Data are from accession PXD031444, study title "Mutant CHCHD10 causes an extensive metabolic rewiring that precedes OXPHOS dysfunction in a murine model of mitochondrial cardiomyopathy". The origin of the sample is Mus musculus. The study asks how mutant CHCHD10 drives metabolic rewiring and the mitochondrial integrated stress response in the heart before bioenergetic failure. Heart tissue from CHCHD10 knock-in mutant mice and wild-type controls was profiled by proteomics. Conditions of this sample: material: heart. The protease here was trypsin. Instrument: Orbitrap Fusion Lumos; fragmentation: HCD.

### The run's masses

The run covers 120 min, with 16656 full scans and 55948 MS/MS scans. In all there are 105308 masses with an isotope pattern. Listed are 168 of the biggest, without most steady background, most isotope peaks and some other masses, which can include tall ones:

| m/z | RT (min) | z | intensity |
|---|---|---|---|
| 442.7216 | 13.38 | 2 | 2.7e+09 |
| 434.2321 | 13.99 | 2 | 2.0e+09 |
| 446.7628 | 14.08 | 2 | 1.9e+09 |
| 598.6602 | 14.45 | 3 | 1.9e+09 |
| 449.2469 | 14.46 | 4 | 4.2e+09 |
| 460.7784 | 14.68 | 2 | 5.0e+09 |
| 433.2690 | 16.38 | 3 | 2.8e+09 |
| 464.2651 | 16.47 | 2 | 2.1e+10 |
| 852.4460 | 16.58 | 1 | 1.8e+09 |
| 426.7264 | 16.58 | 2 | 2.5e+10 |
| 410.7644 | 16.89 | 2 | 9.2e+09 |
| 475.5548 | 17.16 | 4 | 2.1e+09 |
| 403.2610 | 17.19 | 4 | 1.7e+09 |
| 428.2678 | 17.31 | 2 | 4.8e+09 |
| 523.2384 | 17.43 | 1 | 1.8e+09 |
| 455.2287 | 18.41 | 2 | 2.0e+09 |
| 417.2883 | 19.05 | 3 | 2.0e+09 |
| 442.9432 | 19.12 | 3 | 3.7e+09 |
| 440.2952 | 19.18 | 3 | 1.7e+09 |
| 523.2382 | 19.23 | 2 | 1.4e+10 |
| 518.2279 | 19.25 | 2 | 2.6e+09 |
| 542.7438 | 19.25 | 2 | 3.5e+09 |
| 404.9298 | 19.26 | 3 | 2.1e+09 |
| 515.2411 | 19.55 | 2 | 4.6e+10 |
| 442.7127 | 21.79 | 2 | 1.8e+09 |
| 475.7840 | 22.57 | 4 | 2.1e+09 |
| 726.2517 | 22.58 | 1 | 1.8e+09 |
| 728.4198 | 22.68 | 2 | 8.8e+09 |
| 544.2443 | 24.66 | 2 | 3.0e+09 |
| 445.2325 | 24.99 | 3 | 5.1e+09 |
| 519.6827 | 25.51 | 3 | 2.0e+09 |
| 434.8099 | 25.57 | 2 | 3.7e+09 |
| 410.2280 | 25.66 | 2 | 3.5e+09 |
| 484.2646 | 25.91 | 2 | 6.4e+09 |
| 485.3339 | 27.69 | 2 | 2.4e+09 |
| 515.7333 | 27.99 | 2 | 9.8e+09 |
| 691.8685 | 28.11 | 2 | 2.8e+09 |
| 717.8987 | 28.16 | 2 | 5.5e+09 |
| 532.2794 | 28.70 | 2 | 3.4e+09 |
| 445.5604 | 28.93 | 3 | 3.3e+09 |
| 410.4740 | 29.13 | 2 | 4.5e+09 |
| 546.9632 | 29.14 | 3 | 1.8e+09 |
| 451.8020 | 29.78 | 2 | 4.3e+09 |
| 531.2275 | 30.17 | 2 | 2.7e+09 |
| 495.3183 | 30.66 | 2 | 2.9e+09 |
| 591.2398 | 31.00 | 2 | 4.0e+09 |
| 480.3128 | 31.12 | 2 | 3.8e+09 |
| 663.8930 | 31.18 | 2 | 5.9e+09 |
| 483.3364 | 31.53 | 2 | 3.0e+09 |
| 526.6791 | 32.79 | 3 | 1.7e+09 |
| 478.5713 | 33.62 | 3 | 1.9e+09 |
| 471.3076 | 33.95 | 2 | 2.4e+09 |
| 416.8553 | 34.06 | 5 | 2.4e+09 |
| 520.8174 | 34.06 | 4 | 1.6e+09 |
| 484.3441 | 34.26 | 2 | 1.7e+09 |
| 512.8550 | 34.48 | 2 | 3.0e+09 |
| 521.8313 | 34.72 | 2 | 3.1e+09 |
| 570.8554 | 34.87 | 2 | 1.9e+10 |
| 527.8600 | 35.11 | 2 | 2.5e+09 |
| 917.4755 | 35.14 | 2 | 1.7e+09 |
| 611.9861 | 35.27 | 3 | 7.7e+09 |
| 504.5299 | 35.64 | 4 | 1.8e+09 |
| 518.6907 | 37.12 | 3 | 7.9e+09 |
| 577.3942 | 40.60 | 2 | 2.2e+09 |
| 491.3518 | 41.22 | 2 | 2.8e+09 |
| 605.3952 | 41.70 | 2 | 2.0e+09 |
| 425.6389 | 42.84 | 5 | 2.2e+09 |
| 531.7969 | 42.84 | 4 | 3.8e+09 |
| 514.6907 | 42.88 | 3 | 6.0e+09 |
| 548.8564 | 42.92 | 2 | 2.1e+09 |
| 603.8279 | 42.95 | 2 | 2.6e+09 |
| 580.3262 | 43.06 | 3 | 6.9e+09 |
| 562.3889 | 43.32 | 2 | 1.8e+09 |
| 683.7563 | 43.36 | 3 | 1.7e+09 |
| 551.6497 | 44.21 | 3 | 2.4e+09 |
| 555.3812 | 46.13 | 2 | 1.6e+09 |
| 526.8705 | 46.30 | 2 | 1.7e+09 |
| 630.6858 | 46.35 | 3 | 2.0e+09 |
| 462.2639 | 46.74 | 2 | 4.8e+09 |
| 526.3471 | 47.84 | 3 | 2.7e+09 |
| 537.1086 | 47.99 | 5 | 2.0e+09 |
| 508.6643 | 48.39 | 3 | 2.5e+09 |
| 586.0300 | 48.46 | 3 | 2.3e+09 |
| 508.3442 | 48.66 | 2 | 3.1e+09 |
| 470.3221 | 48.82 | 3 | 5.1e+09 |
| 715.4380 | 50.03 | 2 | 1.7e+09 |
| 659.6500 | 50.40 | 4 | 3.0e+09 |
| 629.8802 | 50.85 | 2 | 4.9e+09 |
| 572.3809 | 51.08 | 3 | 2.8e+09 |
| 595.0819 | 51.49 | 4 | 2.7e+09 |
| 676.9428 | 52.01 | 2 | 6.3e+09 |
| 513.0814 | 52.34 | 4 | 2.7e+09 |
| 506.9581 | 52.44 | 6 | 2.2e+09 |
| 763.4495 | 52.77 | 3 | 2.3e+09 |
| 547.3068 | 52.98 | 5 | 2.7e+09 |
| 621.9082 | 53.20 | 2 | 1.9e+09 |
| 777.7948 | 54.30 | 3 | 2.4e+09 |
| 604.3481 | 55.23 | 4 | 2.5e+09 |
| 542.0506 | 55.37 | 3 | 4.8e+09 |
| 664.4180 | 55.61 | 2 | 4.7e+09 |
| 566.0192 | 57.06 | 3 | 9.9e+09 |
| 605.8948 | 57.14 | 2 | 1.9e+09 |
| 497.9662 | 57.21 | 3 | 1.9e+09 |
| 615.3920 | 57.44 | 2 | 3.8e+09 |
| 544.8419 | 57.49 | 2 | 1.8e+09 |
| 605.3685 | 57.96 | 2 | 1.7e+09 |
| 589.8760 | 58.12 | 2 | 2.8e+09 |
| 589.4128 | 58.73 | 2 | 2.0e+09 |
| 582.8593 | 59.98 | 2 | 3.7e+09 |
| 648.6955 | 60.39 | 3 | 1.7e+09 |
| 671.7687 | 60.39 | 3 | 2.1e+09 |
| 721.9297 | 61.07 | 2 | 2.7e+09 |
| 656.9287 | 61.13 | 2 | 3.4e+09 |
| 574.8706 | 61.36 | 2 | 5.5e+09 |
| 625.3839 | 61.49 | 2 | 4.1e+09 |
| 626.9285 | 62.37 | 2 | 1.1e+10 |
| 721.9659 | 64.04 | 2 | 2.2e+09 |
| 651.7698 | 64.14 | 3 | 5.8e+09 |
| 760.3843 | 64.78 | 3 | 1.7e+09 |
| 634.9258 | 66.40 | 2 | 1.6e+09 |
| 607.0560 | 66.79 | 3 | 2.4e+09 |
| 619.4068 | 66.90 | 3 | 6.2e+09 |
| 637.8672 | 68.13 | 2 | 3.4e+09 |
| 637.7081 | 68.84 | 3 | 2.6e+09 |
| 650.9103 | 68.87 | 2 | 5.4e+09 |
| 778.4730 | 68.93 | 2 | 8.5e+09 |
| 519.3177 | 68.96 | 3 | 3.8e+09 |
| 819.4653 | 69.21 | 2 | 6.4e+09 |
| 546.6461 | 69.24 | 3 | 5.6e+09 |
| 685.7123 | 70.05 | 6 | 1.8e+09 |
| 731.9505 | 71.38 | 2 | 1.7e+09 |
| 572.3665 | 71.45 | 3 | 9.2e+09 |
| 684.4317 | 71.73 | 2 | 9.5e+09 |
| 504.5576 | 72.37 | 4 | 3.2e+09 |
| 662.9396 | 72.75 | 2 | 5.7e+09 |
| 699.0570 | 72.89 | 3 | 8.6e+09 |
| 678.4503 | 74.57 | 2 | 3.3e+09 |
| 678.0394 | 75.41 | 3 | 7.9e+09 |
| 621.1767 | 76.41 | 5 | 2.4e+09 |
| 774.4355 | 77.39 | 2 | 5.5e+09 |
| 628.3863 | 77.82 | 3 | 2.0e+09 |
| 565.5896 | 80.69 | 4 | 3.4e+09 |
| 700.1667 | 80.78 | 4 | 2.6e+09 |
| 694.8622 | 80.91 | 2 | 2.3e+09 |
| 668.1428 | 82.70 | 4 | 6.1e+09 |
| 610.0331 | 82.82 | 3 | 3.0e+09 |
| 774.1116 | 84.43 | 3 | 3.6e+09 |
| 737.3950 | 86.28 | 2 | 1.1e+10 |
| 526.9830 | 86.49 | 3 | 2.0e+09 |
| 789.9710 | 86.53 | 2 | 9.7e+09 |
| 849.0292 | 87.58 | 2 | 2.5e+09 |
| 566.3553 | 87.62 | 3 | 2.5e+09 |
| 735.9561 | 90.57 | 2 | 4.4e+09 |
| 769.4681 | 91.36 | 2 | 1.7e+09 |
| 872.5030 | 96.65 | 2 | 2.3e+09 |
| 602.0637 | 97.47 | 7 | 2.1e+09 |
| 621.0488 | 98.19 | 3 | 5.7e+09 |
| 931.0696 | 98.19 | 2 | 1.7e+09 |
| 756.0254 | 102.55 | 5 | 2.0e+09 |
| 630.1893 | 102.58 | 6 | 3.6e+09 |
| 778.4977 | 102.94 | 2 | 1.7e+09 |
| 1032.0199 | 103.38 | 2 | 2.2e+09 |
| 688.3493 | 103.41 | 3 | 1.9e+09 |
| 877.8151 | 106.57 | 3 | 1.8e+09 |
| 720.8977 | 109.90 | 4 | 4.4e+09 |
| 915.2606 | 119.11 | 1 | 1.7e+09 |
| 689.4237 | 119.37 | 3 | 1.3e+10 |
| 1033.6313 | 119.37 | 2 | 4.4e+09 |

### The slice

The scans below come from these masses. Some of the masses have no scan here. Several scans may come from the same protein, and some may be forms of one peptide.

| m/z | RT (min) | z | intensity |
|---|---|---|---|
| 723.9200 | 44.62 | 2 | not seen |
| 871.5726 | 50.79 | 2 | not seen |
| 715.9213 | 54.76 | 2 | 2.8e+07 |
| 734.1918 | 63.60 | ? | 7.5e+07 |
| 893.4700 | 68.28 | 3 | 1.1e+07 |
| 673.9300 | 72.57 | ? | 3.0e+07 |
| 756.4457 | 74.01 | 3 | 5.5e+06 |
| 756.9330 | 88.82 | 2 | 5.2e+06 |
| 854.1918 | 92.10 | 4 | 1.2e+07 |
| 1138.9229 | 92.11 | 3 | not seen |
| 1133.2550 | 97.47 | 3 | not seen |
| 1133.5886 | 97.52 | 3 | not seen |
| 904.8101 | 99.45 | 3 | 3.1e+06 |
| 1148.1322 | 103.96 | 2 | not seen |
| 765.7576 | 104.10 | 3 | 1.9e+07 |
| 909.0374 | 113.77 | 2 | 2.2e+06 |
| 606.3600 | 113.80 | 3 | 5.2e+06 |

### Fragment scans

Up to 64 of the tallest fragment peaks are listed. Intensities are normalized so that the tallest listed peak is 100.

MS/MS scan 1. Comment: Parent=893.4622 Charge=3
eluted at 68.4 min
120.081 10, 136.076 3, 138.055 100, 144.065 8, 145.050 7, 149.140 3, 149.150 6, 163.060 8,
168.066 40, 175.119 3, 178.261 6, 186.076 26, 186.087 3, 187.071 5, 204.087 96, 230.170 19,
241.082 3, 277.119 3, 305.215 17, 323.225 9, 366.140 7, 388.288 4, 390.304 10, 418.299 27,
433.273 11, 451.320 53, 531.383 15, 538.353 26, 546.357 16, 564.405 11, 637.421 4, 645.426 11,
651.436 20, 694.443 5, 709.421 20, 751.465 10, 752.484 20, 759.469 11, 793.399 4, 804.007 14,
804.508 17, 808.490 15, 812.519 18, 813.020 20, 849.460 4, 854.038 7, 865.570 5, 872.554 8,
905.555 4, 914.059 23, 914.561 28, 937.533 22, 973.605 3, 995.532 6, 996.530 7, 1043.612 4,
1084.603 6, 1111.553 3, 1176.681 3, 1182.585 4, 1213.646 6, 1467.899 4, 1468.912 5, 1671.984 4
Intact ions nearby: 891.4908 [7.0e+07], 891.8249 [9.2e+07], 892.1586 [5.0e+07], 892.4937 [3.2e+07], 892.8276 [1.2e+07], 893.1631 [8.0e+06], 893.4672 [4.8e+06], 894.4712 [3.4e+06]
Fragment ions: 451.320 [y1], 538.353 [y2], 937.533 [b5], 709.421 [b3], 305.215 [intact tag], 546.357 [b2], 808.490 [b4], 433.273 [b1], 120.081 [imm. F], 751.465 [y5], 996.530 [y7 isotope], 1213.646 [b7], 995.532 [y7], 1084.603 [b6], 694.443 [y4], 637.421 [y3], 136.076 [imm. Y]
Shortlist:
1. [TMTpro]-QLYVEFEGEQGVDEGGVSK[TMTpro] 99%

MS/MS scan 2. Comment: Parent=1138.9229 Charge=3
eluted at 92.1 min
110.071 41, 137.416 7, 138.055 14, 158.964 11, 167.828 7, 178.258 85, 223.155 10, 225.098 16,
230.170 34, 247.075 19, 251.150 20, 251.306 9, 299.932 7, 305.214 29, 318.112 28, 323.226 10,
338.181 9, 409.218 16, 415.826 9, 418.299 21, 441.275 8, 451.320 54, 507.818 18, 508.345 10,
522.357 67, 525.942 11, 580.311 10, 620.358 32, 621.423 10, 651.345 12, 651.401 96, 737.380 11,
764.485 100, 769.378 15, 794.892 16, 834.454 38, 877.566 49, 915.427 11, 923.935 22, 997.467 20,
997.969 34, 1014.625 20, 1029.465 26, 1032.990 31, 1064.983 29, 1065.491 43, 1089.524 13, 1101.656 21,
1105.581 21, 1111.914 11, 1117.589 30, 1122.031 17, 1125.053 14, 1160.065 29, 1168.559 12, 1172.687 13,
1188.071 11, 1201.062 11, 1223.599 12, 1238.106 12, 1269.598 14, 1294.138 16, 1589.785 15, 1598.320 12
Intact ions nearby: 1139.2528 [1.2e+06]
Fragment ions: 764.485 [y4], 651.401 [y3], 522.357 [y2], 451.320 [y1], 877.566 [y5], 1065.491 [b16²⁺ isotope], 110.071 [imm. H], 834.454 [b5], 620.358 [b3], 305.214 [intact tag], 1064.983 [b16²⁺], 1029.465 [b15²⁺], 1105.581 [b7], 418.299 [b1], 1101.656 [y7], 251.150 [int. HL], 1014.625 [y6], 507.818 [y6²⁺], 409.218 [int. LASH], 225.098 [int. SH], 769.378 [b11²⁺], 1172.687 [y8], 223.155 [int. HL-CO], 338.181 [int. SHL]
Shortlist:
1. [TMTpro]-LSDVDRDGM[Oxidation]LDDEEFALASHLIEAK[TMTpro] at M+1 99%

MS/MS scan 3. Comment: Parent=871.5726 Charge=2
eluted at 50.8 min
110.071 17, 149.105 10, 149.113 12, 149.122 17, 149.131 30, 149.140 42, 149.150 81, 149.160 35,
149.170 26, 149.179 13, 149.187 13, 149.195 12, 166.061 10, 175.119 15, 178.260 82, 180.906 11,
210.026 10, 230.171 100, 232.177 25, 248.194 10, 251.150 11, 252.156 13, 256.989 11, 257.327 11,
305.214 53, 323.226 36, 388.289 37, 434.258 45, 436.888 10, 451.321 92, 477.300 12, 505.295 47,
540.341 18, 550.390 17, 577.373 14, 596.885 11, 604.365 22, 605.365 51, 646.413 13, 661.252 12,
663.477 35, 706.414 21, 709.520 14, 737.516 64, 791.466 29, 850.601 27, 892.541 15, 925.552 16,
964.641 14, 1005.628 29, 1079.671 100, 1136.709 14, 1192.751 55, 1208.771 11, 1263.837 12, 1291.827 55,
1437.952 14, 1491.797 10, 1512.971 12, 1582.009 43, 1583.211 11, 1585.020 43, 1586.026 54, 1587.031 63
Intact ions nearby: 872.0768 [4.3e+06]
Fragment ions: 1079.671 [b4], 451.321 [y1], 737.516 [b1], 1291.827 [b6], 1192.751 [b5], 305.214 [intact tag], 663.477 [y3], 1005.628 [y6], 850.601 [b2], 540.341 [b4²⁺], 550.390 [y2], 892.541 [y5], 964.641 [b3], 709.520 [a1], 646.413 [b6²⁺], 1263.837 [a6], 596.885 [b5²⁺]
Shortlist:
1. [TMTpro]-K[TMTpro]LNDLVK[TMTpro] 98%

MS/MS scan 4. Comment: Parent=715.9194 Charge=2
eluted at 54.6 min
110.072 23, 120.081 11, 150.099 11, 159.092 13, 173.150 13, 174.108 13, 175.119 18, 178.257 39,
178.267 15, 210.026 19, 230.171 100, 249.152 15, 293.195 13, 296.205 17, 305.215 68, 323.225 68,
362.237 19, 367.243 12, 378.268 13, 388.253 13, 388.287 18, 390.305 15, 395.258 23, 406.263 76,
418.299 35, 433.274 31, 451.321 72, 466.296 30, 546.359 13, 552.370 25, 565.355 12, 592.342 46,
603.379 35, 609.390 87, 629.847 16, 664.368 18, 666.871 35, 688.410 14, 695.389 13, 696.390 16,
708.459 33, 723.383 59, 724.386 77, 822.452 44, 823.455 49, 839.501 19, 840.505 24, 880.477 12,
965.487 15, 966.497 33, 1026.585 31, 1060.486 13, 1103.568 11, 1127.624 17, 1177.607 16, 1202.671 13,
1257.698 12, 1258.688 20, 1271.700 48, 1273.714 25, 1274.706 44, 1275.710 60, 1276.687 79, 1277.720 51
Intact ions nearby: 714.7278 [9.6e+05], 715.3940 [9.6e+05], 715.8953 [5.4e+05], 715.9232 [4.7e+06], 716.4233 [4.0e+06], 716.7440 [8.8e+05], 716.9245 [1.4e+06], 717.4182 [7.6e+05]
Fragment ions: 609.390 [y3], 406.263 [b1], 451.321 [y1], 305.215 [intact tag], 723.383 [b3], 592.342 [b2], 822.452 [b4], 708.459 [y4], 552.370 [y2], 839.501 [y5], 378.268 [a1], 695.389 [a3], 159.092 [imm. W]
Shortlist:
1. [TMTpro]-TWMVGTK[TMTpro] 99%

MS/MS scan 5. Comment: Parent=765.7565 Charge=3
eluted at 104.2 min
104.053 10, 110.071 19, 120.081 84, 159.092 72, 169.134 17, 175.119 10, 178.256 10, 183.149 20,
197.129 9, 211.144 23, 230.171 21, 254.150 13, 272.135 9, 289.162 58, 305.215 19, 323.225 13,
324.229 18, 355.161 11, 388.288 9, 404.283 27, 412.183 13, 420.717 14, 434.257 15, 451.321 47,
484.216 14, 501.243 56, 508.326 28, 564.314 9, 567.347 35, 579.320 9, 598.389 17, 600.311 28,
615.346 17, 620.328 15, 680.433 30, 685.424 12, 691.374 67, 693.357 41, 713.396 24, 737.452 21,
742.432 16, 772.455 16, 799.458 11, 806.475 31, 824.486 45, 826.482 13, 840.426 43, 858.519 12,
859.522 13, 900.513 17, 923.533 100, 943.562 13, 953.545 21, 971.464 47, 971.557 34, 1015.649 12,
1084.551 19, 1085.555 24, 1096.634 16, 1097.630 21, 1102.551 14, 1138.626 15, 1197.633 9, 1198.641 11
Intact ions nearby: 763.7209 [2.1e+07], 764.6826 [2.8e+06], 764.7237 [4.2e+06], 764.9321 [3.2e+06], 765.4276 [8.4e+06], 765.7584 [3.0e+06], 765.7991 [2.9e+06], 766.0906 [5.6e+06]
Fragment ions: 923.533 [y8], 120.081 [imm. F], 159.092 [imm. W], 289.162 [y2], 501.243 [y4], 824.486 [b5], 567.347 [b2], 971.557 [b6], 806.475 [b5-H2O], 680.433 [b3], 600.311 [y5], 404.283 [b1], 713.396 [y6], 211.144 [int. PL], 953.545 [b6-H2O], 737.452 [b4], 183.149 [int. PL-CO], 305.215 [intact tag], 324.229 [int. PLL], 169.134 [int. VP-CO], 1138.626 [y10], 484.216 [y4-NH3], 943.562 [a6], 826.482 [y7], 175.119 [y1], 197.129 [int. VP], 272.135 [y2-NH3]
Shortlist:
1. [TMTpro]-VYIGSFWSQPLLVPDNR 99%

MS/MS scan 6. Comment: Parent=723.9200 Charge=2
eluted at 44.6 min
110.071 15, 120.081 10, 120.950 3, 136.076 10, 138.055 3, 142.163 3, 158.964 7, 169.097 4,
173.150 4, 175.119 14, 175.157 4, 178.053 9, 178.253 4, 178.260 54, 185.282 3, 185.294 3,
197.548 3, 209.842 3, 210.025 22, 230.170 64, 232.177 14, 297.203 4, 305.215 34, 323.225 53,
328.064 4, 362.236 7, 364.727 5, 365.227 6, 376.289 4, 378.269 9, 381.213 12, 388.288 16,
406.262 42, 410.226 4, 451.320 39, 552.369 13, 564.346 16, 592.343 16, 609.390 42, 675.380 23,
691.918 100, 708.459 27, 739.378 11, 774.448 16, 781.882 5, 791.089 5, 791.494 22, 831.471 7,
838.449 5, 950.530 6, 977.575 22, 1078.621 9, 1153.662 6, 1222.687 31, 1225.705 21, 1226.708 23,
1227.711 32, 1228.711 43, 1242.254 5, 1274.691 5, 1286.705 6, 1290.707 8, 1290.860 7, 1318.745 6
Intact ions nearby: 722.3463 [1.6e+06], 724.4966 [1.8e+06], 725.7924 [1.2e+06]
Compared with scan 4, this peptide measures about 16.00 Da heavier. Recurring here: scan 4's b1, b2, y1, y2, y3 and y4. Moved by the same mass: scan 4's b3 to 739.378, b4 to 838.449.
Fragment ions: 691.918 [precursor-CH4SO²⁺], 406.262 [b1], 609.390 [y3], 451.320 [y1], 305.215 [intact tag], 708.459 [y4], 675.380 [b3-CH4SO], 977.575 [y6-CH4SO], 791.494 [y5-CH4SO], 564.346 [a2], 592.343 [b2], 774.448 [b4-CH4SO], 552.369 [y2], 739.378 [b3], 378.269 [a1], 831.471 [b5-CH4SO], 838.449 [b4]
Shortlist:
1. [TMTpro]-TWM[Oxidation]VGTK[TMTpro] 99%

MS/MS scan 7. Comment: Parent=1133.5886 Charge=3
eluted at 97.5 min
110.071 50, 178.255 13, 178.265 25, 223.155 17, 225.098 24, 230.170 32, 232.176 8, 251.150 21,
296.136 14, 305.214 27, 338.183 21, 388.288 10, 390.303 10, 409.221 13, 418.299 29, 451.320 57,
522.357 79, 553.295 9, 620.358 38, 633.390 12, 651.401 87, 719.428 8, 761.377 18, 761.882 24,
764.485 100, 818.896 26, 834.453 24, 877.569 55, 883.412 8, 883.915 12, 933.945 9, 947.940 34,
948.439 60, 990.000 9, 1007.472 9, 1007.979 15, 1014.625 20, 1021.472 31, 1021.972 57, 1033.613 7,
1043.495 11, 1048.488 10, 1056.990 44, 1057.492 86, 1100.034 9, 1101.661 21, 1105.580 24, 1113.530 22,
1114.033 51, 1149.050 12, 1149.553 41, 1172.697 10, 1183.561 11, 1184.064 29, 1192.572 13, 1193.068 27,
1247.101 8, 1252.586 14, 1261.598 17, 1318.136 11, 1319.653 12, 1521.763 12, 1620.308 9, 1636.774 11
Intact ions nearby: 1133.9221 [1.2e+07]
Fragment ions: 764.485 [y4], 651.401 [y3], 1057.492 [b16²⁺ isotope], 522.357 [y2], 948.439 [b14²⁺ isotope], 451.320 [y1], 1021.972 [b15²⁺ isotope], 877.569 [y5], 1114.033 [b17²⁺ isotope], 110.071 [imm. H], 1056.990 [b16²⁺], 1149.553 [b18²⁺ isotope], 620.358 [b3], 947.940 [b14²⁺], 1021.472 [b15²⁺], 1184.064 [b19-NH3²⁺], 418.299 [b1], 1193.068 [b19²⁺ isotope], 305.214 [intact tag], 818.896 [b12²⁺], 225.098 [int. SH], 834.453 [b5], 1105.580 [b7], 761.882 [b11²⁺ isotope], 1113.530 [b17²⁺], 338.183 [int. SHL], 251.150 [int. HL], 1101.661 [y7], 1014.625 [y6], 761.377 [b11²⁺], 223.155 [int. HL-CO], 296.136 [int. ASH], 1252.586 [b20-NH3²⁺], 409.221 [int. LASH], 1192.572 [b19²⁺], 1521.763 [b11], 633.390 [y3-H2O], 1149.050 [b18²⁺], 883.915 [b13²⁺ isotope], 1183.561 [b19-H2O²⁺], 1636.774 [b12], 1172.697 [y8], 390.303 [a1], 553.295 [b7²⁺], 883.412 [b13²⁺], 719.428 [b4]
Shortlist:
1. [TMTpro]-LSDVDRDGMLDDEEFALASHLIEAK[TMTpro] at M+1 99%

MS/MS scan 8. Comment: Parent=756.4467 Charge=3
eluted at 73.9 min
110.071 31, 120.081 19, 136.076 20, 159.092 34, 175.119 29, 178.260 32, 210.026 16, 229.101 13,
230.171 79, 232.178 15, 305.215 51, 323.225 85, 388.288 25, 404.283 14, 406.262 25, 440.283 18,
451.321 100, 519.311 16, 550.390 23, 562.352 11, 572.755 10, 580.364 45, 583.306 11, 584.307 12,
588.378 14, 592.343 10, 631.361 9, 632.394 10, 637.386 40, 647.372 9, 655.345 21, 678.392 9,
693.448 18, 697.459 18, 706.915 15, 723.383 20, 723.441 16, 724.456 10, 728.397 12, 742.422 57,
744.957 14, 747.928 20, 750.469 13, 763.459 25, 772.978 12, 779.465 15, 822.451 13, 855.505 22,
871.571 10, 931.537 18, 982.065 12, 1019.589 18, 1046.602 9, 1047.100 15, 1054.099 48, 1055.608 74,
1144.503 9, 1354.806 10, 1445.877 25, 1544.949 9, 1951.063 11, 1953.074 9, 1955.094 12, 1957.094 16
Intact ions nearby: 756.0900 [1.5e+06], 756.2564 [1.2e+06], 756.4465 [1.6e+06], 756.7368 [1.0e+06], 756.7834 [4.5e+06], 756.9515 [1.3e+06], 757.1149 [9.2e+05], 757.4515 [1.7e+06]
Relative to scan 4, this peptide measures about 836.49 Da heavier. Shared peaks include scan 4's b1, b2, b3 and b4. Moved by the same mass: that scan's y3 to 1445.877 (y11 here), y4 to 1544.949 (y12 here).
Fragment ions: 742.422 [y7], 305.215 [intact tag], 159.092 [imm. W], 175.119 [y1], 406.262 [b1], 763.459 [b8²⁺], 1445.877 [y11], 855.505 [y8], 723.383 [b3], 931.537 [y14²⁺], 723.441 [y11²⁺], 706.915 [b7²⁺], 1047.100 [b14²⁺], 822.451 [b4], 772.978 [y12²⁺], 592.343 [b2], 1544.949 [y12]
Shortlist:
1. [TMTpro]-TWMVGTK[TMTpro]LPNSVLGR 99%

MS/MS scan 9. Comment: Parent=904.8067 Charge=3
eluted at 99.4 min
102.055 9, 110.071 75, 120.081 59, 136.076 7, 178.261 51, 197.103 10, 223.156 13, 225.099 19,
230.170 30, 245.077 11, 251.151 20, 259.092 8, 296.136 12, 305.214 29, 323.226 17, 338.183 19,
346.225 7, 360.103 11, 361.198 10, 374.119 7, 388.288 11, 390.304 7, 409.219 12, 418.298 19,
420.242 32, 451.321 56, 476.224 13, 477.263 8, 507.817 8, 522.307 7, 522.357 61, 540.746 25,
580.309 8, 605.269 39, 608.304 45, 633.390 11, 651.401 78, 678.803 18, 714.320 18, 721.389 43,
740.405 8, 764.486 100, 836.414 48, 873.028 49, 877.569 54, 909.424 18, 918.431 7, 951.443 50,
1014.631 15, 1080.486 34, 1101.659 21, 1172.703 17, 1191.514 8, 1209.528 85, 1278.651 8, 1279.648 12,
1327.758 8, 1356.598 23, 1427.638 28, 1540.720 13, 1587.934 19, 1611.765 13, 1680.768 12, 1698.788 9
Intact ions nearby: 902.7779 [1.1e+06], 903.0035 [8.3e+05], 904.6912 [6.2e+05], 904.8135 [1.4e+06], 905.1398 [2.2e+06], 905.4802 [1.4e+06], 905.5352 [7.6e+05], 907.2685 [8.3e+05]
Fragment ions: 764.486 [y4], 1209.528 [b8], 651.401 [y3], 110.071 [imm. H], 522.357 [y2], 120.081 [imm. F], 451.321 [y1], 877.569 [y5], 951.443 [b6], 836.414 [b5], 608.304 [b3], 721.389 [b4], 1080.486 [b7], 420.242 [b1], 305.214 [intact tag], 1427.638 [b10], 1356.598 [b9], 1101.659 [y7], 251.151 [int. HL], 225.099 [int. SH], 338.183 [int. SHL], 909.424 [b14-H2O²⁺], 1172.703 [y8], 1014.631 [y6], 1611.765 [b12], 223.156 [int. HL-CO], 1540.720 [b11], 409.219 [int. LASH], 1680.768 [b13-H2O], 296.136 [int. ASH], 633.390 [y3-H2O], 245.077 [int. DE], 360.103 [int. DDE], 197.103 [int. SH-CO], 1698.788 [b13], 102.055 [imm. E], 477.263 [b2], 580.309 [a3], 259.092 [int. EE], 507.817 [y6²⁺], 1191.514 [b8-H2O], 918.431 [b14²⁺], 374.119 [int. DEE]
Shortlist:
1. [TMTpro]-DGMLDDEEFALASHLIEAK[TMTpro] 99%

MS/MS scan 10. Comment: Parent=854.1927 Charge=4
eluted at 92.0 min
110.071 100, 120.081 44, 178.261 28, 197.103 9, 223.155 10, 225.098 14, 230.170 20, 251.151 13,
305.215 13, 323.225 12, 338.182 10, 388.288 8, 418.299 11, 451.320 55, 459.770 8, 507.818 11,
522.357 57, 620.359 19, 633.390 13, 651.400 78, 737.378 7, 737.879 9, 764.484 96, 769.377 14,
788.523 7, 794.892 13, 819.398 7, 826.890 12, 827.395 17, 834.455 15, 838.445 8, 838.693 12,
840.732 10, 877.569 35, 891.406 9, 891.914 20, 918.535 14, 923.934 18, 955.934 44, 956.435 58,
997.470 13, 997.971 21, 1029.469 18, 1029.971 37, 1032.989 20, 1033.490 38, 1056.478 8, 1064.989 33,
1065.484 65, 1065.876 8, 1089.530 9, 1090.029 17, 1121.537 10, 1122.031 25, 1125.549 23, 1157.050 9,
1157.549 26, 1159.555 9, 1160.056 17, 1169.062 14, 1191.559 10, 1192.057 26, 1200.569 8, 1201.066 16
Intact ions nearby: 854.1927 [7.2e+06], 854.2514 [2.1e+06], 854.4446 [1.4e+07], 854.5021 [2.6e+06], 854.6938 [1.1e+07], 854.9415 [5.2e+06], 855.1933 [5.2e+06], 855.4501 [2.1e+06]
Relative to scan 9, the neutral mass is about 701.34 Da heavier. The peaks in common include that scan's y1, y2, y3, y4, y5 and y6²⁺.
Fragment ions: 110.071 [imm. H], 764.484 [y4], 651.400 [y3], 1065.484 [b16²⁺ isotope], 956.435 [b14²⁺ isotope], 522.357 [y2], 451.320 [y1], 955.934 [b14²⁺], 120.081 [imm. F], 1029.971 [b15²⁺ isotope], 877.569 [y5], 1064.989 [b16²⁺], 1192.057 [b19-NH3²⁺], 1157.549 [b18²⁺ isotope], 1122.031 [b17²⁺ isotope], 620.359 [b3], 1029.469 [b15²⁺], 827.395 [b12²⁺ isotope], 1201.066 [b19²⁺ isotope], 834.455 [b5], 769.377 [b11²⁺], 225.098 [int. SH], 305.215 [intact tag], 633.390 [y3-H2O], 251.151 [int. HL], 826.890 [b12²⁺], 507.818 [y6²⁺], 418.299 [b1], 1121.537 [b17²⁺], 338.182 [int. SHL], 1191.559 [b19-H2O²⁺], 223.155 [int. HL-CO], 1157.050 [b18²⁺], 197.103 [int. SH-CO], 891.406 [b13²⁺], 1200.569 [b19²⁺], 1056.478 [b16-NH3²⁺]
Shortlist:
1. [TMTpro]-LSDVDRDGM[Oxidation]LDDEEFALASHLIEAK[TMTpro] 99%

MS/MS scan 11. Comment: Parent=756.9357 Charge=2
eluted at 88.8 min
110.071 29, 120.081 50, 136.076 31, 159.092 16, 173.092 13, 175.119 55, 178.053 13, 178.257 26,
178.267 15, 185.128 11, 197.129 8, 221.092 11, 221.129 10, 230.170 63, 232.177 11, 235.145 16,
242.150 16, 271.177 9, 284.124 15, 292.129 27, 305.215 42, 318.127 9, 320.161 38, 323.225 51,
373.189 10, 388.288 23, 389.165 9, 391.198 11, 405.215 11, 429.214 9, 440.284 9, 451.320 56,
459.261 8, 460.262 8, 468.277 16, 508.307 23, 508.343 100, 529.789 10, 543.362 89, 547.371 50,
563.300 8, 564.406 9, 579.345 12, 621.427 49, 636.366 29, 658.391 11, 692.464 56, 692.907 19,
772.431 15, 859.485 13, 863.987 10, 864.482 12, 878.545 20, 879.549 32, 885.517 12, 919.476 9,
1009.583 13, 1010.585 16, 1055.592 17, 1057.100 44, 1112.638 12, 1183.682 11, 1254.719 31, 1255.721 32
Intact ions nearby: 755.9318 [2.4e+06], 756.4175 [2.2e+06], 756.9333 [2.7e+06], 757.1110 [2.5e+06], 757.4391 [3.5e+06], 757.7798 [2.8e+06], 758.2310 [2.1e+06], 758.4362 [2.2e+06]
Fragment ions: 508.343 [y2], 451.320 [y1], 692.464 [y4], 621.427 [y3], 305.215 [intact tag], 320.161 [b3], 136.076 [imm. Y], 292.129 [int. YGA], 878.545 [y5], 242.150 [int. GAL], 159.092 [imm. W], 1010.585 [y6 isotope], 235.145 [a2], 1009.583 [y6], 405.215 [int. YGAL], 391.198 [b4], 373.189 [b4-H2O], 389.165 [int. MWA]
Shortlist:
1. VYGALMWALGK[TMTpro] 99%

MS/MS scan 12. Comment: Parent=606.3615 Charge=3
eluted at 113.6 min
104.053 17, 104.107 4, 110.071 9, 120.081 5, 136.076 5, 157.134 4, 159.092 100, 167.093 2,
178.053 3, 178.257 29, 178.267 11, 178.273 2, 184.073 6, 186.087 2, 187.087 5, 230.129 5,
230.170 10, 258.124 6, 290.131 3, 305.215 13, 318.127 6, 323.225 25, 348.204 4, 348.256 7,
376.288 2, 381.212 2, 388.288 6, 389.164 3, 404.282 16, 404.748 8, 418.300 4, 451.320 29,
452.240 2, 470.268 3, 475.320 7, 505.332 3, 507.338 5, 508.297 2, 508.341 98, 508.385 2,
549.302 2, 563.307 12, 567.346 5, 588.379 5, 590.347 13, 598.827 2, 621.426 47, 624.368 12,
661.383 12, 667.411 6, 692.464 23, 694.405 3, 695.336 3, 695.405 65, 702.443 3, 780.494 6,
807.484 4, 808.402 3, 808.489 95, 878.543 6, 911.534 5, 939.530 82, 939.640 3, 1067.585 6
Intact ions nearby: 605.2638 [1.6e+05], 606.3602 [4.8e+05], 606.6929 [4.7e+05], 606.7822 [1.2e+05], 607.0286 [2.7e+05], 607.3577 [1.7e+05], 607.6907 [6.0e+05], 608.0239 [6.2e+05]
Relative to scan 11, the neutral mass is about 304.21 Da heavier. The peaks in common include that scan's y1, y2, y3, y4 and y5. Shifted by that mass: that scan's b3 to 624.368, b4 to 695.405.
Fragment ions: 159.092 [imm. W], 508.341 [y2], 808.489 [b5], 939.530 [b6], 695.405 [b4], 621.426 [y3], 451.320 [y1], 692.464 [y4], 104.053 [imm. M], 404.282 [b1], 305.215 [intact tag], 624.368 [b3], 780.494 [a5], 667.411 [a4], 318.127 [int. MW], 878.543 [y5], 258.124 [int. WA], 230.129 [int. WA-CO], 911.534 [a6], 136.076 [imm. Y], 567.346 [b2], 290.131 [int. MW-CO], 389.164 [int. MWA], 376.288 [a1]
Shortlist:
1. [TMTpro]-VYGALMWALGK[TMTpro] 99%

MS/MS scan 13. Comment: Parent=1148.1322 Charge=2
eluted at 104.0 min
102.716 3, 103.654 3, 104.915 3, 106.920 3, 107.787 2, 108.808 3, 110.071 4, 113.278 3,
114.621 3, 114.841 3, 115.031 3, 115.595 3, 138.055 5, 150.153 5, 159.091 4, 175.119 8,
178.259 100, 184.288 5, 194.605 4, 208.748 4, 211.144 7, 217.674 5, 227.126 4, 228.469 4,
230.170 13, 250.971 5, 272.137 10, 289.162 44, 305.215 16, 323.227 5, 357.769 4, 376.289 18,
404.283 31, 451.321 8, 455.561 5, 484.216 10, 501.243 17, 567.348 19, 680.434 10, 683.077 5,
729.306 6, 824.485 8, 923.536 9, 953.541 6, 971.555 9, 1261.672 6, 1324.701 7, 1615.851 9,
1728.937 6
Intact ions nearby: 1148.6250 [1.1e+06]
Same neutral mass as scan 5, in a different charge state and at about the same time. The peaks in common include that scan's b2, b3, b5, b6, y1, y2, y4 and y8.
Fragment ions: 289.162 [y2], 404.283 [b1], 567.348 [b2], 376.289 [a1], 501.243 [y4], 305.215 [intact tag], 484.216 [y4-NH3], 680.434 [b3], 272.137 [y2-NH3], 923.536 [y8], 971.555 [b6], 1615.851 [y14], 175.119 [y1], 824.485 [b5], 211.144 [int. PL], 1324.701 [y11], 953.541 [b6-H2O], 1728.937 [y15], 159.091 [imm. W]
Shortlist:
1. [TMTpro]-VYIGSFWSQPLLVPDNR 99%

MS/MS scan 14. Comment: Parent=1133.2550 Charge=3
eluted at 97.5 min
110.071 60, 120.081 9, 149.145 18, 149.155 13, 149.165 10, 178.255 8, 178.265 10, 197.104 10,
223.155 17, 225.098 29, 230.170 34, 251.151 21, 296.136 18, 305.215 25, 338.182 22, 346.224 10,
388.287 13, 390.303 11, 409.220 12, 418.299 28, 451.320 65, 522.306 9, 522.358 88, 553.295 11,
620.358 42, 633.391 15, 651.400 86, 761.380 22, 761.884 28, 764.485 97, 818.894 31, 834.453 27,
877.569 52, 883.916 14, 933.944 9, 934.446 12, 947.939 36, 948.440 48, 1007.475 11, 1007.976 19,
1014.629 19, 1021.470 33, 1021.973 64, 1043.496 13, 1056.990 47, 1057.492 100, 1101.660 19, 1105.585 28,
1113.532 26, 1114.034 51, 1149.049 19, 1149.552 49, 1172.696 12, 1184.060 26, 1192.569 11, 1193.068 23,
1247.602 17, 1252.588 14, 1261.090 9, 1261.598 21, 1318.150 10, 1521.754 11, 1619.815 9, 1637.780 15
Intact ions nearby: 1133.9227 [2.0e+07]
Compared with scan 10, this peptide measures about 16.00 Da lighter. Recurring here: that scan's b1, b3, b5, y1, y2, y3, y4 and y5. Moved by the same mass, divided by the ion's charge: scan 10's b11²⁺ to 761.380, b12²⁺ to 818.894, b14²⁺ to 947.939, b15²⁺ to 1021.470, b16²⁺ to 1056.990.
Fragment ions: 1057.492 [b16²⁺ isotope], 764.485 [y4], 522.358 [y2], 651.400 [y3], 451.320 [y1], 1021.973 [b15²⁺ isotope], 110.071 [imm. H], 877.569 [y5], 1114.034 [b17²⁺ isotope], 1149.552 [b18²⁺ isotope], 948.440 [b14²⁺ isotope], 1056.990 [b16²⁺], 620.358 [b3], 947.939 [b14²⁺], 1021.470 [b15²⁺], 818.894 [b12²⁺], 225.098 [int. SH], 418.299 [b1], 1105.585 [b7], 761.884 [b11²⁺ isotope], 834.453 [b5], 1184.060 [b19-NH3²⁺], 1113.532 [b17²⁺], 305.215 [intact tag], 1193.068 [b19²⁺ isotope], 338.182 [int. SHL], 761.380 [b11²⁺], 1261.598 [b20²⁺ isotope], 251.151 [int. HL], 1149.049 [b18²⁺], 1101.660 [y7], 1014.629 [y6], 296.136 [int. ASH], 223.155 [int. HL-CO], 633.391 [y3-H2O], 1252.588 [b20-NH3²⁺], 409.220 [int. LASH], 1172.696 [y8], 1521.754 [b11], 1192.569 [b19²⁺], 390.303 [a1], 553.295 [b7²⁺], 197.104 [int. SH-CO], 120.081 [imm. F], 1261.090 [b20²⁺]
Shortlist:
1. [TMTpro]-LSDVDRDGMLDDEEFALASHLIEAK[TMTpro] 99%

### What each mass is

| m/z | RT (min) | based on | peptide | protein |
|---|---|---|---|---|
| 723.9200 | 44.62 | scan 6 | [TMTpro]-TWM[Oxidation]VGTK[TMTpro] | Ehd2 |
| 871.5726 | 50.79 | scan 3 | [TMTpro]-K[TMTpro]LNDLVK[TMTpro] | Ehd2 |
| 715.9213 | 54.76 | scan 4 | [TMTpro]-TWMVGTK[TMTpro] | Ehd2 |
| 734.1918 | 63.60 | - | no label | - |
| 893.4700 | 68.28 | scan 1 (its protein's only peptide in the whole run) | [TMTpro]-QLYVEFEGEQGVDEGGVSK[TMTpro] | Ube3a (rests on one peptide) |
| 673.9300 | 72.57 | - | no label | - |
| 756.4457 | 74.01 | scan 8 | [TMTpro]-TWMVGTK[TMTpro]LPNSVLGR | Ehd2 |
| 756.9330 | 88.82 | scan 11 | VYGALMWALGK[TMTpro] | Ehd2 |
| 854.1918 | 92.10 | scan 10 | [TMTpro]-LSDVDRDGM[Oxidation]LDDEEFALASHLIEAK[TMTpro] | Ehd2 |
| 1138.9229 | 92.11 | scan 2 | [TMTpro]-LSDVDRDGM[Oxidation]LDDEEFALASHLIEAK[TMTpro] at M+1 | Ehd2 |
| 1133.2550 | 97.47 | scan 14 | [TMTpro]-LSDVDRDGMLDDEEFALASHLIEAK[TMTpro] | Ehd2 |
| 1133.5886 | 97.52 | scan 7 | [TMTpro]-LSDVDRDGMLDDEEFALASHLIEAK[TMTpro] at M+1 | Ehd2 |
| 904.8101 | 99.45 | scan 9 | [TMTpro]-DGMLDDEEFALASHLIEAK[TMTpro] | Ehd2 |
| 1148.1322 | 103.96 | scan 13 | [TMTpro]-VYIGSFWSQPLLVPDNR | Ehd2 |
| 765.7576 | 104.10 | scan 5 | [TMTpro]-VYIGSFWSQPLLVPDNR | Ehd2 |
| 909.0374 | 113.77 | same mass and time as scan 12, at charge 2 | [TMTpro]-VYGALMWALGK[TMTpro] | Ehd2 |
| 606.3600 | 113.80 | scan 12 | [TMTpro]-VYGALMWALGK[TMTpro] | Ehd2 |

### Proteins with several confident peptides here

- Scans 2, 3, 4, 5, 6, 7, 8, 9, 10, 11, 12, 13 and 14: 7 peptides of EH domain-containing protein 2 (Ehd2, Q8BH64). These scans cover residues 232-242, 252-268, 293-299, 474-488 and 492-516 of its 543 residues.